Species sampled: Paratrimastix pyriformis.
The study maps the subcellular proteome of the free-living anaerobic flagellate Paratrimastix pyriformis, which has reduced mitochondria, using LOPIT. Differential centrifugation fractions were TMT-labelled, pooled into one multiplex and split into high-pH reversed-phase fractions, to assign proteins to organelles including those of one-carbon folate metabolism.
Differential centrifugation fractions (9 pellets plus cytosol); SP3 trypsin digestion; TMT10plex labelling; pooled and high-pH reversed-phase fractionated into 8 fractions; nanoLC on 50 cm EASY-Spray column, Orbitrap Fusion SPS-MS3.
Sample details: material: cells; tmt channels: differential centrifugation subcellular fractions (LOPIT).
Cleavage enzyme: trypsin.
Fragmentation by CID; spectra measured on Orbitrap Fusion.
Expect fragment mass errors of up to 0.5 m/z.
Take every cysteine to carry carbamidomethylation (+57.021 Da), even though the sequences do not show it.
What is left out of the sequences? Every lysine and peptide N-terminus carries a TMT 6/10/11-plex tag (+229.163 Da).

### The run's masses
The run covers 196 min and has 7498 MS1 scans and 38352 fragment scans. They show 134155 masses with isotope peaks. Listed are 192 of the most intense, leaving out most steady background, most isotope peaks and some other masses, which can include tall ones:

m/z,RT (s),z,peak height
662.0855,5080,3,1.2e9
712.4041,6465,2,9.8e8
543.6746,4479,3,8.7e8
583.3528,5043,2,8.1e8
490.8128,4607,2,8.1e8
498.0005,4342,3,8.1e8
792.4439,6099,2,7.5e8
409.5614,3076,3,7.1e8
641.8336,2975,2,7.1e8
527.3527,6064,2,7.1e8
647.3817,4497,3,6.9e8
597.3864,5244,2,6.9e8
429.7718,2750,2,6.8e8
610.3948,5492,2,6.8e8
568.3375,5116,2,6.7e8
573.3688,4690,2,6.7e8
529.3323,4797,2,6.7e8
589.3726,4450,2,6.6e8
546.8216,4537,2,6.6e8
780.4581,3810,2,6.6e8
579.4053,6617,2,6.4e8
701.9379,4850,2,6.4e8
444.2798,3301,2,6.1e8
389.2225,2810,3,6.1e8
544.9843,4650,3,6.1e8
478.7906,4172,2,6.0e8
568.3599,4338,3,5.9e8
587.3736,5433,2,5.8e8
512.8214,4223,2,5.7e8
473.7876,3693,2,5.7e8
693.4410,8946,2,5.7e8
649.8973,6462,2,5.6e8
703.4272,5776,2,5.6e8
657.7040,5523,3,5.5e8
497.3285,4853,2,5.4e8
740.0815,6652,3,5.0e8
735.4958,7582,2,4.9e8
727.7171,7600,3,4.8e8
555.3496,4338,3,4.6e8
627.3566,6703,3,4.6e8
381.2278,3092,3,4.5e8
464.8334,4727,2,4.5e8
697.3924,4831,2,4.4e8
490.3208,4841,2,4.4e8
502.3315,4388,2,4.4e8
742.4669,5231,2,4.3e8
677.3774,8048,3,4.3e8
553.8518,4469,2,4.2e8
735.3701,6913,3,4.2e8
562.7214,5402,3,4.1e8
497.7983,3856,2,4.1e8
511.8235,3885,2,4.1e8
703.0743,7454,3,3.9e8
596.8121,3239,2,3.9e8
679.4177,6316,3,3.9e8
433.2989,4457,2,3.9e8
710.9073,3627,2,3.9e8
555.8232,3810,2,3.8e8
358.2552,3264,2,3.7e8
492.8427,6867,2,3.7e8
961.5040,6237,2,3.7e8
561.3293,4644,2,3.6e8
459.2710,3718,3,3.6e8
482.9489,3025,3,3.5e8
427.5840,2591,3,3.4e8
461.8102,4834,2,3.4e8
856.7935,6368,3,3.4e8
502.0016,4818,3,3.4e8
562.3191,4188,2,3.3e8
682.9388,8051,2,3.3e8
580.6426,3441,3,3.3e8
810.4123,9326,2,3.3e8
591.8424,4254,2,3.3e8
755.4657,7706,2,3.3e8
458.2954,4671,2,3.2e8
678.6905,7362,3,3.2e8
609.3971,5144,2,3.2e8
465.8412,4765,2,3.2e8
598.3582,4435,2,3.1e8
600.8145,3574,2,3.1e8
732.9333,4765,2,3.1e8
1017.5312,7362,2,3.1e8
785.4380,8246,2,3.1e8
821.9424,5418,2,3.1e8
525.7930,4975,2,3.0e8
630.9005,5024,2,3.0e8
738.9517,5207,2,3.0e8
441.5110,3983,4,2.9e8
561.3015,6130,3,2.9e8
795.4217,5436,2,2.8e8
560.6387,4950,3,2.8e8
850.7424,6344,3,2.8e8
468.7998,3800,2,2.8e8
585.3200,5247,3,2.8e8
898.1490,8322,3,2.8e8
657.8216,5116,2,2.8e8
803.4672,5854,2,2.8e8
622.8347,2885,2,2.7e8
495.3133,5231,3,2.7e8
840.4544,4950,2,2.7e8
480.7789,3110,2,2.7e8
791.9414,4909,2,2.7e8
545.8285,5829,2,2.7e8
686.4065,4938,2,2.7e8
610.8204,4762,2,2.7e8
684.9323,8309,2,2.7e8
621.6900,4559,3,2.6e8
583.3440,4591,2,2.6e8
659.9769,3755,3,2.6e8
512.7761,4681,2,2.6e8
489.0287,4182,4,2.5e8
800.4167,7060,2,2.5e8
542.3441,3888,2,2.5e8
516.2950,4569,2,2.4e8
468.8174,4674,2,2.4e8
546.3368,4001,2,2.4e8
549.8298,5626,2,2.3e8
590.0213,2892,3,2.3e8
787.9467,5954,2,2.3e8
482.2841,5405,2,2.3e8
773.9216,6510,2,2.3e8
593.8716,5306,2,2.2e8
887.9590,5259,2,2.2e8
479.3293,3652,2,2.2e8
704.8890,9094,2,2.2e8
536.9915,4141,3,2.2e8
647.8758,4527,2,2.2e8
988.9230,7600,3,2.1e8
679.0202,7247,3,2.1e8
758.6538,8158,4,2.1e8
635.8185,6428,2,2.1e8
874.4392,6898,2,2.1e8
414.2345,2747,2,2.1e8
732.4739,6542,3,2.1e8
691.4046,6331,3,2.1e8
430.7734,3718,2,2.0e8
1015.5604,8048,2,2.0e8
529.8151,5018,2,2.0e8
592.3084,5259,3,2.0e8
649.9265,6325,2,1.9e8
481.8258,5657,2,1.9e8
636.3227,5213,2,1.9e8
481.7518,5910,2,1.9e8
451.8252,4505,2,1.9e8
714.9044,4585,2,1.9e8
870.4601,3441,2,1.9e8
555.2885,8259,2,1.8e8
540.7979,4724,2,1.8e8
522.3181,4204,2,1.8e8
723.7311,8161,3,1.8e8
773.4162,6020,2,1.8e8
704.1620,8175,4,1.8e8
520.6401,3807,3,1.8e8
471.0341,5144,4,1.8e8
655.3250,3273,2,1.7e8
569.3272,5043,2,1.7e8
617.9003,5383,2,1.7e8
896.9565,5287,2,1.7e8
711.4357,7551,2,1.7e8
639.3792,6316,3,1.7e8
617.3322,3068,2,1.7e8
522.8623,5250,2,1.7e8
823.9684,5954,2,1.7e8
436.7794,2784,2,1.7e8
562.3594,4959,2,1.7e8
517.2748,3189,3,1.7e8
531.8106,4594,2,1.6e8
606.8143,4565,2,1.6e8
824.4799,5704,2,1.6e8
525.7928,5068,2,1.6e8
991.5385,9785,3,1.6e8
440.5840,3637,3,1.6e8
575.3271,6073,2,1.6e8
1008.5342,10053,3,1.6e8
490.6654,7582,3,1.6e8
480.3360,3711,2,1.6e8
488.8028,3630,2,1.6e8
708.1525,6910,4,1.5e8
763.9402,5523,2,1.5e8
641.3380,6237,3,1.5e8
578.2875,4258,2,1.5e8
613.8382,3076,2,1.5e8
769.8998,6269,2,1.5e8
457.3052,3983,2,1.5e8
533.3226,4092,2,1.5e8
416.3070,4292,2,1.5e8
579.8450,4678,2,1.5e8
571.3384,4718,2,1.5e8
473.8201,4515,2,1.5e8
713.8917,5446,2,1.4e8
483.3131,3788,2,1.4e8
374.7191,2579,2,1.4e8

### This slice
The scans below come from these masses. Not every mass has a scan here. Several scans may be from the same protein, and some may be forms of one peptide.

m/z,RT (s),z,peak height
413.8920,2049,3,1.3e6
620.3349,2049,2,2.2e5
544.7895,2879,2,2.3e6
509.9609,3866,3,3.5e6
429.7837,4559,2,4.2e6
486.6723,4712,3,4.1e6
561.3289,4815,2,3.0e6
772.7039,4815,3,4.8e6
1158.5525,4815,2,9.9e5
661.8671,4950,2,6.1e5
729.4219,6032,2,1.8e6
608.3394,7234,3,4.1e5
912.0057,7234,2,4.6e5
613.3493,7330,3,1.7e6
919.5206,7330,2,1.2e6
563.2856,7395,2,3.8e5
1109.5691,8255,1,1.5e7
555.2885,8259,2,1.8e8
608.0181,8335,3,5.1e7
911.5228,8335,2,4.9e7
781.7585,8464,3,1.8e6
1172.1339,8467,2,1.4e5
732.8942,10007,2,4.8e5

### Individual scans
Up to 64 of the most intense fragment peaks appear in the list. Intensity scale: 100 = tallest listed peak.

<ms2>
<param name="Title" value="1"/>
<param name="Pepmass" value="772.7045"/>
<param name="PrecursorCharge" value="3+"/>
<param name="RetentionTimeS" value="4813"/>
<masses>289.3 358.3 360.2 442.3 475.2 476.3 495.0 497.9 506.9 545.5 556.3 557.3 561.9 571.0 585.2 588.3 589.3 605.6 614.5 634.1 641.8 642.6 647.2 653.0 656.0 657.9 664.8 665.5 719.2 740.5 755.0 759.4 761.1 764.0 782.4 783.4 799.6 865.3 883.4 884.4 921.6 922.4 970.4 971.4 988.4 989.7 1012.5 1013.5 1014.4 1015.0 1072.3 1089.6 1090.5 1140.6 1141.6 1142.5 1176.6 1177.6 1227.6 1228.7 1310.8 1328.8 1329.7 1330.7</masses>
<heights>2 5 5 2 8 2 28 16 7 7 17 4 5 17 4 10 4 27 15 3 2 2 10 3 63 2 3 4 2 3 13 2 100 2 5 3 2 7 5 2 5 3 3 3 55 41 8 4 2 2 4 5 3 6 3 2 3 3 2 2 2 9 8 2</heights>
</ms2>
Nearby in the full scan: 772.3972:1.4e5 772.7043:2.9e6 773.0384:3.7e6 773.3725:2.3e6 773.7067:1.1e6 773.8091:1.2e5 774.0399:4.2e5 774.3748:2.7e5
Candidate sequences:
* QPTPETEQSTPDGMLDANR - 99%
Source protein: protein-tyrosine-phosphatase (PAPYR_3754, A0ABQ8URQ5)
Ions assigned: 358.3 -> b1; 360.2 -> y3; 475.2 -> y4; 476.3 -> y4 isotope; 495.0 -> y9(2+); 545.5 -> y10(2+); 556.3 -> b3; 557.3 -> b3 isotope; 571.0 -> b8(2+); 588.3 -> y5; 589.3 -> y5 isotope; 605.6 -> b9-H2O(2+); 614.5 -> b9(2+); 653.0 -> y12(2+); 656.0 -> b10-H2O(2+); 664.8 -> b10(2+); 719.2 -> y6; 782.4 -> b5; 783.4 -> b5 isotope; 799.6 -> b13(2+); 883.4 -> b6; 884.4 -> b6 isotope; 921.6 -> b15(2+); 988.4 -> y9; 1012.5 -> b7; 1013.5 -> b7 isotope; 1089.6 -> y10; 1090.5 -> y10 isotope; 1140.6 -> b8; 1141.6 -> b8 isotope; 1176.6 -> y11; 1227.6 -> b9; 1228.7 -> b9 isotope; 1328.8 -> b10; 1329.7 -> b10 isotope

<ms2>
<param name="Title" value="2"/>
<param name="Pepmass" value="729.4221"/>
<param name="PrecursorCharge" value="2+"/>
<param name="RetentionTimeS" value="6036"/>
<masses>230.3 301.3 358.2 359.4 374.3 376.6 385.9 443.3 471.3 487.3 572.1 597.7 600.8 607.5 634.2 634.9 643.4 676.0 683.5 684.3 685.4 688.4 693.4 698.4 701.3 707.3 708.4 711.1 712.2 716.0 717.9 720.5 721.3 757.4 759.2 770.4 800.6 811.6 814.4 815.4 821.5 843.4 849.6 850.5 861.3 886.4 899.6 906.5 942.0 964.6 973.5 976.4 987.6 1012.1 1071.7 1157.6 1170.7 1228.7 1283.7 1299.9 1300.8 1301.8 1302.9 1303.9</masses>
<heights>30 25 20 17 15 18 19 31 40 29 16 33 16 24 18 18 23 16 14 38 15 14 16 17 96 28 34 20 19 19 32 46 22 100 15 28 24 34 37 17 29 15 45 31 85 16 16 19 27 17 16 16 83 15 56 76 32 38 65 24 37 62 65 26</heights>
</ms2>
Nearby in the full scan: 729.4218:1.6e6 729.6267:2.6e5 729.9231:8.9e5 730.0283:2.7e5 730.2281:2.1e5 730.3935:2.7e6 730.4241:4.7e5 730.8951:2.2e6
Candidate sequences:
* AGLTECPLVLR - 99%
Source protein: Uncharacterized protein (PAPYR_4171, A0ABQ8UKN8)
Ions assigned: 301.3 -> b1; 358.2 -> b2; 443.3 -> a3; 471.3 -> b3; 701.3 -> b5; 720.5 -> p-H2O(2+); 757.4 -> y6; 843.4 -> b6-H2O; 861.3 -> b6; 886.4 -> y7; 987.6 -> y8; 1071.7 -> b8; 1157.6 -> y10; 1170.7 -> b9; 1283.7 -> b10

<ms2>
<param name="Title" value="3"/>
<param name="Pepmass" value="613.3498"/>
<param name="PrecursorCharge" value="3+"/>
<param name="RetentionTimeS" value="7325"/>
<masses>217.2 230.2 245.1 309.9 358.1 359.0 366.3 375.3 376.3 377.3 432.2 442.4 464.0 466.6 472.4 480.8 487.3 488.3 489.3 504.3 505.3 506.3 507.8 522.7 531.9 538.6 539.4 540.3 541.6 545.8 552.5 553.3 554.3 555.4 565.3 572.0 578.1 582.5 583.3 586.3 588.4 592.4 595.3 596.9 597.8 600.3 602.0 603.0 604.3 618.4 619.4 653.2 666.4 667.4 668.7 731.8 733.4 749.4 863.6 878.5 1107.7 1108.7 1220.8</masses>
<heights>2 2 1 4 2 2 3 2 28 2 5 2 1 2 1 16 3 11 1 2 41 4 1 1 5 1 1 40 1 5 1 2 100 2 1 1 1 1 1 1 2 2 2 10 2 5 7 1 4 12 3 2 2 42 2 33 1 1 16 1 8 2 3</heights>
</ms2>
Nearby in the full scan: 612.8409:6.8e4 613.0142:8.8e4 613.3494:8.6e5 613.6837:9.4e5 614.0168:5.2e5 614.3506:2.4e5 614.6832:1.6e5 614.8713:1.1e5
Candidate sequences:
* IVCM(+15.99)NPFIIEK - 99%
Source protein: 60S ribosomal protein L10 (PAPYR_5334, A0ABQ8UHV8)
Ions assigned: 309.9 -> y3(2+); 376.3 -> y1; 377.3 -> y1 isotope; 432.2 -> b5(2+); 442.4 -> b2; 480.8 -> b6(2+); 487.3 -> y2-H2O; 488.3 -> y6(2+) or y2-NH3; 505.3 -> y2; 506.3 -> y2 isotope; 554.3 -> b7(2+); 600.3 -> y3-H2O; 602.0 -> b8-H2O(2+); 618.4 -> y3; 619.4 -> y3 isotope; 667.4 -> b9(2+); 731.8 -> y4 or b10(2+); 863.6 -> b5; 1107.7 -> b7; 1108.7 -> b7 isotope; 1220.8 -> b8

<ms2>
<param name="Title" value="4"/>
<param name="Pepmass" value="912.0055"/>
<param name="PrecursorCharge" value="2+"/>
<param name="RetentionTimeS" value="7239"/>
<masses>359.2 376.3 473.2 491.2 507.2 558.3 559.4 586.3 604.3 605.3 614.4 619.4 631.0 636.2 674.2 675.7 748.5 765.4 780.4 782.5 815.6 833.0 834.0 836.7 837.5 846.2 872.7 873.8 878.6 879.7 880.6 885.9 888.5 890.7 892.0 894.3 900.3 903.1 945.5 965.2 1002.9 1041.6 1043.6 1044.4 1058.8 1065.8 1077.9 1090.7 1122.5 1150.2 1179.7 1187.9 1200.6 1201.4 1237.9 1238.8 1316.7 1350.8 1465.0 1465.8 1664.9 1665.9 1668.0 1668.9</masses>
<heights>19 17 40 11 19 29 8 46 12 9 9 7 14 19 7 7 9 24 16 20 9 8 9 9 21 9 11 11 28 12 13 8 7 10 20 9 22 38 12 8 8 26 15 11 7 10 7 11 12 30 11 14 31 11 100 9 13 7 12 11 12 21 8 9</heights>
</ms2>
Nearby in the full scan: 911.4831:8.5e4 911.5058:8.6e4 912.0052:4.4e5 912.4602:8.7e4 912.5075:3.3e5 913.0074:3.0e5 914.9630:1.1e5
Candidate sequences:
* ENLPVYIEEMK - 99%
Source protein: Uncharacterized protein (PAPYR_3951, A0ABQ8UM56)
Ions assigned: 359.2 -> b1; 376.3 -> y1; 473.2 -> b2; 507.2 -> y2; 558.3 -> a3; 586.3 -> b3; 636.2 -> y3; 675.7 -> y9(2+); 748.5 -> y4-NH3; 765.4 -> y4; 782.5 -> b5; 903.1 -> p-H2O(2+); 945.5 -> b6; 1041.6 -> y6; 1237.9 -> y8; 1238.8 -> y8 isotope; 1316.7 -> b9; 1350.8 -> y9

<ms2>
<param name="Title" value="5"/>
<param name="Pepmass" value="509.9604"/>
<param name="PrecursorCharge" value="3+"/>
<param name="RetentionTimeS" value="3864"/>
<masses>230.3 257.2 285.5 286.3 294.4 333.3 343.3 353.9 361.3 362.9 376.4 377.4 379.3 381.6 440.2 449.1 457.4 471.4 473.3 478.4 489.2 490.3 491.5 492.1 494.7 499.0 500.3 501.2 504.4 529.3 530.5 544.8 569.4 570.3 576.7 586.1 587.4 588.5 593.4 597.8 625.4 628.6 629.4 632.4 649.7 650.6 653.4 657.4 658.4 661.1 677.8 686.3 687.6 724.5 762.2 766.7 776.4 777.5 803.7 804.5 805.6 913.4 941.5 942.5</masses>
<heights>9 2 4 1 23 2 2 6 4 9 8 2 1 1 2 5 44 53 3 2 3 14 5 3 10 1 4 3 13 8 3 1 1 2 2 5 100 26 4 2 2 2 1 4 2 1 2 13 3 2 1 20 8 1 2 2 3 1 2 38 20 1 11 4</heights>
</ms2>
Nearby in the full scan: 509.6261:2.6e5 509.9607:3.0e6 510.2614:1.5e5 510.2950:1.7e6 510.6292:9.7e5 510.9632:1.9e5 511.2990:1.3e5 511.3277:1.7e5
Candidate sequences:
* IGEQFHPNK - 99%
Source protein: Extradiol ring-cleavage dioxygenase (PAPYR_4557, A0ABQ8UPP6)
Ions assigned: 294.4 -> y3(2+); 343.3 -> b1; 362.9 -> y4(2+); 376.4 -> y1; 377.4 -> y1 isotope; 471.4 -> b6(2+); 473.3 -> y2-NH3; 490.3 -> y2; 491.5 -> y2 isotope; 500.3 -> y6(2+); 529.3 -> b3; 587.4 -> y3; 588.5 -> y3 isotope; 593.4 -> y8(2+); 657.4 -> b4; 658.4 -> b4 isotope; 724.5 -> y4; 804.5 -> b5; 805.6 -> b5 isotope; 941.5 -> b6; 942.5 -> b6 isotope

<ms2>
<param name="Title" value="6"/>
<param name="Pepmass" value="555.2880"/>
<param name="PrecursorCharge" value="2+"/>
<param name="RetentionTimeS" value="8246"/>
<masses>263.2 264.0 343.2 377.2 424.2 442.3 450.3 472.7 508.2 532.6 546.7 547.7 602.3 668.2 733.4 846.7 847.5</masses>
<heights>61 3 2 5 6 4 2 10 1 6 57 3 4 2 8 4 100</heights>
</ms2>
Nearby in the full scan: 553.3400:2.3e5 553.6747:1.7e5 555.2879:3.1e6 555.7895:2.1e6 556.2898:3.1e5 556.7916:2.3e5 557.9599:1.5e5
Candidate sequences:
* IVCMNPF - 99%
Source protein: 60S ribosomal protein L10 (PAPYR_5334, A0ABQ8UHV8)
Ions assigned: 263.2 -> y2; 343.2 -> b1; 377.2 -> y3; 424.2 -> b2-H2O; 442.3 -> b2; 472.7 -> b6(2+); 508.2 -> y4; 546.7 -> p-H2O(2+); 602.3 -> b3; 668.2 -> y5; 733.4 -> b4; 847.5 -> b5

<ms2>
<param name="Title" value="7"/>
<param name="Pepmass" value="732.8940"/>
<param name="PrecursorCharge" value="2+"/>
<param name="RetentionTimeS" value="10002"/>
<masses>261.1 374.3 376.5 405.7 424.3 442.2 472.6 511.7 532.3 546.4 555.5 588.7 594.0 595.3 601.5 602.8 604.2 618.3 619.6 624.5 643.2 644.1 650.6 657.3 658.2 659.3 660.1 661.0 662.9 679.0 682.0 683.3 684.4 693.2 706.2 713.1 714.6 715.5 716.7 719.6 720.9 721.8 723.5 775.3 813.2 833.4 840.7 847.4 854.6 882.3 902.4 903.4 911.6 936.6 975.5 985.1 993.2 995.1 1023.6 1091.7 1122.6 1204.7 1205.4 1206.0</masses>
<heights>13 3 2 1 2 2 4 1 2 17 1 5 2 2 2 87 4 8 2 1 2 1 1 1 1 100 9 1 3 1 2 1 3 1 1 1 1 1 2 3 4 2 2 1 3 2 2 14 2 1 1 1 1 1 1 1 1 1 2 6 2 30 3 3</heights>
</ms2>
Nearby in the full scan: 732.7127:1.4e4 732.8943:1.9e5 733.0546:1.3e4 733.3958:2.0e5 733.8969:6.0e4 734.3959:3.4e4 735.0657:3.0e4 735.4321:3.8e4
Relative to scan 6, the neutral mass is about 355.21 Da heavier. Recurring here: scan 6's b5. Moved by the same mass: scan 6's y2 to 618.3 (y5 here), y5 to 1023.6 (y8 here).
Candidate sequences:
* IVCMNPFIIE - 99%
Source protein: 60S ribosomal protein L10 (PAPYR_5334, A0ABQ8UHV8)
Ions assigned: 261.1 -> y2; 374.3 -> y3; 424.3 -> b2-H2O; 618.3 -> y5; 847.4 -> b5; 1023.6 -> y8; 1091.7 -> b7; 1122.6 -> y9; 1204.7 -> b8

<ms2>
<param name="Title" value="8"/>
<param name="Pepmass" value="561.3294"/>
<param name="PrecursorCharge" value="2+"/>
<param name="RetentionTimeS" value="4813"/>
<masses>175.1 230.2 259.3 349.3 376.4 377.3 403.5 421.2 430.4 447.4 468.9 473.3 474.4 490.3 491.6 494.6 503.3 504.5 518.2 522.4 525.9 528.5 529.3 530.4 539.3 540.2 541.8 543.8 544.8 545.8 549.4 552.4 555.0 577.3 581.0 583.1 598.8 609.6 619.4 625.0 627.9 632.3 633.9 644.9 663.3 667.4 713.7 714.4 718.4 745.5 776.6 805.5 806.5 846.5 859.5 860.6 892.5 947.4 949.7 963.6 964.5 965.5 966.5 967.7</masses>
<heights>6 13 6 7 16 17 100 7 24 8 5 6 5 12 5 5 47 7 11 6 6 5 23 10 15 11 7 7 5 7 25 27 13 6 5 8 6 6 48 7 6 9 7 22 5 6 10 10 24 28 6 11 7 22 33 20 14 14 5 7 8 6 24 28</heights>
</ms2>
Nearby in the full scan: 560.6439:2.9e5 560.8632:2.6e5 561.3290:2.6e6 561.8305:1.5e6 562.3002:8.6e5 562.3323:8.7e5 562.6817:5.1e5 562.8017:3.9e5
Candidate sequences:
* FIEVQTR - 99%
Source protein: Phosphorylated CTD-interacting factor 1 (PAPYR_10961, A0ABQ8U7Q3)
Ions assigned: 175.1 -> y1; 349.3 -> a1; 377.3 -> b1; 490.3 -> b2; 503.3 -> y4; 504.5 -> y4 isotope; 552.4 -> p-H2O(2+); 619.4 -> b3; 632.3 -> y5; 718.4 -> b4; 745.5 -> y6; 846.5 -> b5

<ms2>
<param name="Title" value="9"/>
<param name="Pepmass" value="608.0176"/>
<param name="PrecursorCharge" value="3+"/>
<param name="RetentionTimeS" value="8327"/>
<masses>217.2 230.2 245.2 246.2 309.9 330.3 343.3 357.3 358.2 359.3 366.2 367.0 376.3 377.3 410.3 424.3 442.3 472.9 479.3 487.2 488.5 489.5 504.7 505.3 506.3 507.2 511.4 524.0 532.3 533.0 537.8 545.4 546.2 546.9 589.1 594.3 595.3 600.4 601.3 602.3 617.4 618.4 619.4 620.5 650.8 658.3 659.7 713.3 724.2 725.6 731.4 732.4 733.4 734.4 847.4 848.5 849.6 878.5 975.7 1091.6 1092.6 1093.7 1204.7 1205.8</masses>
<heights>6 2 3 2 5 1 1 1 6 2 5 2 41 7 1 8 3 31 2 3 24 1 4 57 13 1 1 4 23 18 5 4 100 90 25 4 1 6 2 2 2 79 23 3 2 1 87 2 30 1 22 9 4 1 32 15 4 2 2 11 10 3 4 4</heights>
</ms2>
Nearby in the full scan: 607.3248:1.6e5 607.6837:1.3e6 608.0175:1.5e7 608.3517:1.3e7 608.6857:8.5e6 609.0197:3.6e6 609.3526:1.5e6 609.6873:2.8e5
Compared with scan 3, this peptide measures about 16.00 Da lighter. Shared peaks include scan 3's b2, y1, y2, y3 and y3(2+). Moved by the same mass, divided by the ion's charge: scan 3's b5 to 847.4, b6(2+) to 472.9, b7 to 1091.6, b7(2+) to 546.2, b8 to 1204.7.
Candidate sequences:
* IVCMNPFIIEK - 99%
Source protein: 60S ribosomal protein L10 (PAPYR_5334, A0ABQ8UHV8)
Ions assigned: 309.9 -> y3(2+); 343.3 -> b1; 366.2 -> y4(2+); 376.3 -> y1; 377.3 -> y1 isotope; 424.3 -> b2-H2O or b5(2+); 442.3 -> b2; 472.9 -> b6(2+); 487.2 -> y2-H2O; 488.5 -> y6(2+); 505.3 -> y2; 506.3 -> y2 isotope; 545.4 -> y7(2+); 546.2 -> b7(2+); 600.4 -> y3-H2O; 601.3 -> y3-H2O isotope; 618.4 -> y3; 619.4 -> y3 isotope; 659.7 -> b9(2+); 724.2 -> b10(2+); 731.4 -> y4; 732.4 -> y4 isotope; 847.4 -> b5; 848.5 -> b5 isotope; 1091.6 -> b7; 1092.6 -> b7 isotope; 1204.7 -> b8; 1205.8 -> b8 isotope

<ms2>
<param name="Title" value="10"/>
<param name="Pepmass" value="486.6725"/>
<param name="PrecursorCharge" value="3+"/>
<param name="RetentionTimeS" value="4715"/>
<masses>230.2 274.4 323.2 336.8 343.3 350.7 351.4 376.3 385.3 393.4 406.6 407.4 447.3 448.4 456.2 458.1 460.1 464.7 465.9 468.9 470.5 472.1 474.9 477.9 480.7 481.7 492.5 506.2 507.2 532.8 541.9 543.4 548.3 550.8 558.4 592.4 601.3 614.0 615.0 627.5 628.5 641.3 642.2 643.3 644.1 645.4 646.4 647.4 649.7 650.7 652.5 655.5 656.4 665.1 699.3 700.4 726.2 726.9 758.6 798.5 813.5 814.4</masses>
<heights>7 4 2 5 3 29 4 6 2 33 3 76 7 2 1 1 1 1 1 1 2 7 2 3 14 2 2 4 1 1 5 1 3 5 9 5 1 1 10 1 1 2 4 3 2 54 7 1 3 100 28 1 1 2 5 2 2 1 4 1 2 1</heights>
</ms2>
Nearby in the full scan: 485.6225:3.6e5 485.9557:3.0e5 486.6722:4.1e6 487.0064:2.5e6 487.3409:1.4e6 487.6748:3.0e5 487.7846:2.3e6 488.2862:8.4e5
Candidate sequences:
* LKIPTAK - 99%
Source protein: protein-tyrosine-phosphatase (PAPYR_3754, A0ABQ8URQ5)
Ions assigned: 323.2 -> y4(2+); 343.3 -> b1; 350.7 -> b2(2+); 376.3 -> y1; 407.4 -> b3(2+); 447.3 -> y2; 448.4 -> y2 isotope; 480.7 -> p-H2O(3+); 541.9 -> b6(2+); 548.3 -> y3; 558.4 -> y6(2+); 645.4 -> y4; 646.4 -> y4 isotope; 758.6 -> y5; 813.5 -> b3; 814.4 -> b3 isotope

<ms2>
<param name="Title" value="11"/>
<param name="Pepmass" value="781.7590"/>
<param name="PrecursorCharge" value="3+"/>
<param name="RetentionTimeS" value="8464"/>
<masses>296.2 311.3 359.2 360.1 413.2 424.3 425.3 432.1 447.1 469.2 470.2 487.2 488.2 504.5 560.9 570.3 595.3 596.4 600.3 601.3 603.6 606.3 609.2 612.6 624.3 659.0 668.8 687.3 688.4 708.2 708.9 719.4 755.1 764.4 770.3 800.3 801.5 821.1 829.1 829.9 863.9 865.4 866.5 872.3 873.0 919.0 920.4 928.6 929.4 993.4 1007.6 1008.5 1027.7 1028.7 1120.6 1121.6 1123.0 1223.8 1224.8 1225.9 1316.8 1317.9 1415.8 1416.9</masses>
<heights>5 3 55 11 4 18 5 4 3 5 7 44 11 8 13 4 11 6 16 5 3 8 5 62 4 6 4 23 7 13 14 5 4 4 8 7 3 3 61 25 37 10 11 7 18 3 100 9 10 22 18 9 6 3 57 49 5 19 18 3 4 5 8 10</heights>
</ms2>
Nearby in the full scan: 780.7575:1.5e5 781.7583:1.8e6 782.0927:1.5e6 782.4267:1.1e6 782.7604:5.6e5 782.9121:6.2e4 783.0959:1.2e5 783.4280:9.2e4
Candidate sequences:
* AMYPEADIPVVQLSLQPSR - 99%
Source protein: Extradiol ring-cleavage dioxygenase (PAPYR_4557, A0ABQ8UPP6)
Ions assigned: 359.2 -> y3; 360.1 -> y3 isotope; 432.1 -> b2; 469.2 -> y4-H2O; 470.2 -> y4-NH3; 487.2 -> y4; 488.2 -> y4 isotope; 560.9 -> b8(2+); 595.3 -> b3; 600.3 -> y5; 601.3 -> y5 isotope; 609.2 -> b9(2+); 612.6 -> y11(2+); 659.0 -> b10(2+); 668.8 -> y12(2+); 687.3 -> y6; 688.4 -> y6 isotope; 708.2 -> b11(2+); 800.3 -> y7; 801.5 -> y7 isotope; 829.1 -> b13(2+); 866.5 -> y16-NH3(2+) or y16-H2O(2+); 920.4 -> b15-H2O(2+); 928.6 -> y8; 929.4 -> b15(2+); 993.4 -> b16(2+); 1007.6 -> b7; 1008.5 -> b7 isotope; 1027.7 -> y9; 1028.7 -> y9 isotope; 1120.6 -> b8; 1121.6 -> b8 isotope; 1223.8 -> y11; 1224.8 -> y11 isotope; 1316.8 -> b10; 1415.8 -> b11

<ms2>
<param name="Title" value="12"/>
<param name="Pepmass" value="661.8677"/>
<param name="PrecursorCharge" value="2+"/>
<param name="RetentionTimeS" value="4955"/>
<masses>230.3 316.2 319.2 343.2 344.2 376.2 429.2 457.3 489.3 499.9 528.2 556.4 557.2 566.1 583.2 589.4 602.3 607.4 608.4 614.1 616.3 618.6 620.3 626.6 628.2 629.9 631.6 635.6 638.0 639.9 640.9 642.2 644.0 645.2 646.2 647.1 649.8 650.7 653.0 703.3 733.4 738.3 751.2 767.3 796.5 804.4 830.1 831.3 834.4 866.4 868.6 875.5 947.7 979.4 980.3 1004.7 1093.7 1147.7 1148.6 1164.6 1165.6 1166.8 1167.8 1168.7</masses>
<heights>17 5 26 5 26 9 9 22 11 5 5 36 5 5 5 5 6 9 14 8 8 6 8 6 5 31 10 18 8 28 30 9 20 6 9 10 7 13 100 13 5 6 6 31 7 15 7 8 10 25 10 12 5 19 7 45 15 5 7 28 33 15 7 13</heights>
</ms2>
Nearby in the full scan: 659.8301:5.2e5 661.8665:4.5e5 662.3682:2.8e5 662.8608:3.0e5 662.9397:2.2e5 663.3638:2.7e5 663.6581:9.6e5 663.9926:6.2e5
Candidate sequences:
* NLVFTAESGR - 99%
Source protein: protein-tyrosine-phosphatase (PAPYR_3754, A0ABQ8URQ5)
Ions assigned: 316.2 -> a1; 319.2 -> y3; 344.2 -> b1; 429.2 -> a2; 457.3 -> b2; 528.2 -> a3; 556.4 -> b3; 557.2 -> b3 isotope; 602.3 -> y6-H2O; 620.3 -> y6; 653.0 -> p-H2O(2+); 703.3 -> b4; 767.3 -> y7; 804.4 -> b5; 866.4 -> y8; 875.5 -> b6; 979.4 -> y9; 980.3 -> y9 isotope; 1004.7 -> b7; 1148.6 -> b9

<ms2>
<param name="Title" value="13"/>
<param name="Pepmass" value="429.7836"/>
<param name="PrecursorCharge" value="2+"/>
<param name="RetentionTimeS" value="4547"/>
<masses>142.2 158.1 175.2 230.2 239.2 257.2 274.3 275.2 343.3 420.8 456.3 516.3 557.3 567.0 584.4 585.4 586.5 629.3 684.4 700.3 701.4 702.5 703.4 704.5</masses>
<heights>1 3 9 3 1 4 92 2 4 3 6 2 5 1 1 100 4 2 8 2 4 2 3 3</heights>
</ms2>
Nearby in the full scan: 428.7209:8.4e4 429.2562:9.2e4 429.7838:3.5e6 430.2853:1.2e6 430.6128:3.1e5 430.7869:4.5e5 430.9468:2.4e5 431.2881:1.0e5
Candidate sequences: unknown

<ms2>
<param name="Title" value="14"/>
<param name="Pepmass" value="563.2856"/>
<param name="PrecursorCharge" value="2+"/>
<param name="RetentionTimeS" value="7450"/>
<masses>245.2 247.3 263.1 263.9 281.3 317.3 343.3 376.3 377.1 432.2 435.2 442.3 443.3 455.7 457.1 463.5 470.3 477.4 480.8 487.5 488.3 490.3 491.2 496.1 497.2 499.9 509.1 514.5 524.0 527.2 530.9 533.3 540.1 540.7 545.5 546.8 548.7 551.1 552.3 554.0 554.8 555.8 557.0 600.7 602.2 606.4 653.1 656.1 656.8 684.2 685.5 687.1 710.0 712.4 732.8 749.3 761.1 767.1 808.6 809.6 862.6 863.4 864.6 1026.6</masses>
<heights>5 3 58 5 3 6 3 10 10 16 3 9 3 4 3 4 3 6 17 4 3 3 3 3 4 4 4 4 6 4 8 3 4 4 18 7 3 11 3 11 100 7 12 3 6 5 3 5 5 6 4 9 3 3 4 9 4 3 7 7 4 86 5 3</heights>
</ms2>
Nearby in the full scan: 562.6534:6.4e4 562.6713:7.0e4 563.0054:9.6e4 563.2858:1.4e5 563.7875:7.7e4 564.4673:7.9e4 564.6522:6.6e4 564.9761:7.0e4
Against scan 6, this peptide measures about 16.00 Da heavier. Shared peaks include that scan's b1, b2, b3, y2 and y3. Moved by the same mass: scan 6's b4 to 749.3, b5 to 863.4, y5 to 684.2.
Candidate sequences:
* IVCM(+15.99)NPF - 98%
Source protein: 60S ribosomal protein L10 (PAPYR_5334, A0ABQ8UHV8)
Ions assigned: 263.1 -> y2; 343.3 -> b1; 377.1 -> y3; 442.3 -> b2; 443.3 -> b2 isotope; 602.2 -> b3; 684.2 -> y5; 749.3 -> b4; 863.4 -> b5; 864.6 -> b5 isotope

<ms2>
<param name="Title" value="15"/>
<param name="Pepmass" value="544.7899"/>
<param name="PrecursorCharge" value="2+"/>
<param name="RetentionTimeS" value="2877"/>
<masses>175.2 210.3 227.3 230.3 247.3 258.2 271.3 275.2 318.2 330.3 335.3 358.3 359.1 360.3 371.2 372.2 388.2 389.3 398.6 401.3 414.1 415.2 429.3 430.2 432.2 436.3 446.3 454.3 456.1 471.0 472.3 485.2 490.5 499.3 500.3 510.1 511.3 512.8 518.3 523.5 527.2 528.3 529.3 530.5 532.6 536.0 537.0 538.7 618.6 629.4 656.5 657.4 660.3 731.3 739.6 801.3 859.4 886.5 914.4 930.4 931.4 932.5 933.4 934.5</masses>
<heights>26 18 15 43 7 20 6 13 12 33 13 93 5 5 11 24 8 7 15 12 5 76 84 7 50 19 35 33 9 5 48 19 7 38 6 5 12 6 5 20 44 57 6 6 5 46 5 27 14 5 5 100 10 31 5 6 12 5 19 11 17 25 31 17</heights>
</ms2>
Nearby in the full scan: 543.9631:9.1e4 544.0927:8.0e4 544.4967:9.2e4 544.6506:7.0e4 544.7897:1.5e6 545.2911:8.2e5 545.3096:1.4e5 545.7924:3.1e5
Candidate sequences:
* QADIPCR - 85%
* QADLPCR - 10%
The I/L forms fit the peaks equally well.
Source protein: Extradiol ring-cleavage dioxygenase (PAPYR_4557, A0ABQ8UPP6)
Ions assigned for the leading candidate: 175.2 -> y1; 318.2 -> y2-NH3; 330.3 -> a1; 335.3 -> y2; 358.3 -> b1; 401.3 -> a2; 414.1 -> y3-H2O; 429.3 -> b2; 430.2 -> b2 isotope; 432.2 -> y3; 527.2 -> b3-NH3; 536.0 -> p-H2O(2+); 629.4 -> a4; 657.4 -> b4; 660.3 -> y5; 731.3 -> y6; 886.5 -> a6; 914.4 -> b6

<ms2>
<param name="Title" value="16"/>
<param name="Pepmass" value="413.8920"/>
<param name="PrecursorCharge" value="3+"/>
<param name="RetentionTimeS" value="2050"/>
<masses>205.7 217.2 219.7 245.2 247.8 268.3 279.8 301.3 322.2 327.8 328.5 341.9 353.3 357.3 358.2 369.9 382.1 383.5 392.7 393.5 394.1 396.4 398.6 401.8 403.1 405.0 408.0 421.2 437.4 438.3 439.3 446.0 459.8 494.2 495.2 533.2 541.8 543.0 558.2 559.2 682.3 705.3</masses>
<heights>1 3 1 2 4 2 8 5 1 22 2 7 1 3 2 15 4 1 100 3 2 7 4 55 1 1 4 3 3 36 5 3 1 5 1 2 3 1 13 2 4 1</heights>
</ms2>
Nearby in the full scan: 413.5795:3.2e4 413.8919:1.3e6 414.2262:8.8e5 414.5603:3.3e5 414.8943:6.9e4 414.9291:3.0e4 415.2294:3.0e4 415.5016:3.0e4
Candidate sequences:
* AHPFHVM(+15.99)R - 99%
Source protein: 60S ribosomal protein L10 (PAPYR_5334, A0ABQ8UHV8)
Ions assigned: 279.8 -> y4(2+); 301.3 -> b1; 341.9 -> b4(2+); 401.8 -> y6(2+); 421.2 -> y3; 438.3 -> b2; 439.3 -> b2 isotope; 558.2 -> y4; 559.2 -> y4 isotope; 682.3 -> b4

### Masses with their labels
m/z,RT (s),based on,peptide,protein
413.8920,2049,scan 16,AHPFHVM(+15.99)R,60S ribosomal protein L10 (A0ABQ8UHV8)
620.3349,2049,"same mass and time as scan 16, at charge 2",AHPFHVM(+15.99)R,60S ribosomal protein L10 (A0ABQ8UHV8)
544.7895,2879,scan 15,QADIPCR,Extradiol ring-cleavage dioxygenase (A0ABQ8UPP6)
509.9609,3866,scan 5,IGEQFHPNK,Extradiol ring-cleavage dioxygenase (A0ABQ8UPP6)
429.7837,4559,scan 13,not assigned,-
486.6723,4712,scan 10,LKIPTAK,protein-tyrosine-phosphatase (A0ABQ8URQ5)
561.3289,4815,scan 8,FIEVQTR,Phosphorylated CTD-interacting factor 1 (A0ABQ8U7Q3)
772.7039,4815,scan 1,QPTPETEQSTPDGMLDANR,protein-tyrosine-phosphatase (A0ABQ8URQ5)
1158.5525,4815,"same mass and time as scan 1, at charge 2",QPTPETEQSTPDGMLDANR,protein-tyrosine-phosphatase (A0ABQ8URQ5)
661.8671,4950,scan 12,NLVFTAESGR,protein-tyrosine-phosphatase (A0ABQ8URQ5)
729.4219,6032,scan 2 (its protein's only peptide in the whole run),AGLTECPLVLR,Uncharacterized protein (A0ABQ8UKN8) (rests on one peptide)
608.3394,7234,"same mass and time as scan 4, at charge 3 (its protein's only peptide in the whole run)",ENLPVYIEEMK,Uncharacterized protein (A0ABQ8UM56) (rests on one peptide)
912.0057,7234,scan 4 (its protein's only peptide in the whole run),ENLPVYIEEMK,Uncharacterized protein (A0ABQ8UM56) (rests on one peptide)
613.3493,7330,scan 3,IVCM(+15.99)NPFIIEK,60S ribosomal protein L10 (A0ABQ8UHV8)
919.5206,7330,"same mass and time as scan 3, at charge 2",IVCM(+15.99)NPFIIEK,60S ribosomal protein L10 (A0ABQ8UHV8)
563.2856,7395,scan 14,IVCM(+15.99)NPF,60S ribosomal protein L10 (A0ABQ8UHV8)
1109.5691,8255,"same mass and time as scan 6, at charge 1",IVCMNPF,60S ribosomal protein L10 (A0ABQ8UHV8)
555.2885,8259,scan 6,IVCMNPF,60S ribosomal protein L10 (A0ABQ8UHV8)
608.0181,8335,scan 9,IVCMNPFIIEK,60S ribosomal protein L10 (A0ABQ8UHV8)
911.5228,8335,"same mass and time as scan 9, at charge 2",IVCMNPFIIEK,60S ribosomal protein L10 (A0ABQ8UHV8)
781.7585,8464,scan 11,AMYPEADIPVVQLSLQPSR,Extradiol ring-cleavage dioxygenase (A0ABQ8UPP6)
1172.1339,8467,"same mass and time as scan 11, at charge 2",AMYPEADIPVVQLSLQPSR,Extradiol ring-cleavage dioxygenase (A0ABQ8UPP6)
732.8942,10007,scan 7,IVCMNPFIIE,60S ribosomal protein L10 (A0ABQ8UHV8)

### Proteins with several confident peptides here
- Scans 1, 10 and 12: 3 peptides of protein-tyrosine-phosphatase (PAPYR_3754, A0ABQ8URQ5). These scans cover residues 408-417, 436-442 and 471-489 of its 1045 residues.
- Scans 3, 6, 7, 9, 14 and 16: 4 peptides of 60S ribosomal protein L10 (PAPYR_5334, A0ABQ8UHV8). These scans cover residues 91-98 and 199-209 of its 218 residues.
- Scans 5, 11 and 15: 3 peptides of Extradiol ring-cleavage dioxygenase (PAPYR_4557, A0ABQ8UPP6). These scans cover residues 36-44, 101-107 and 124-142 of its 266 residues.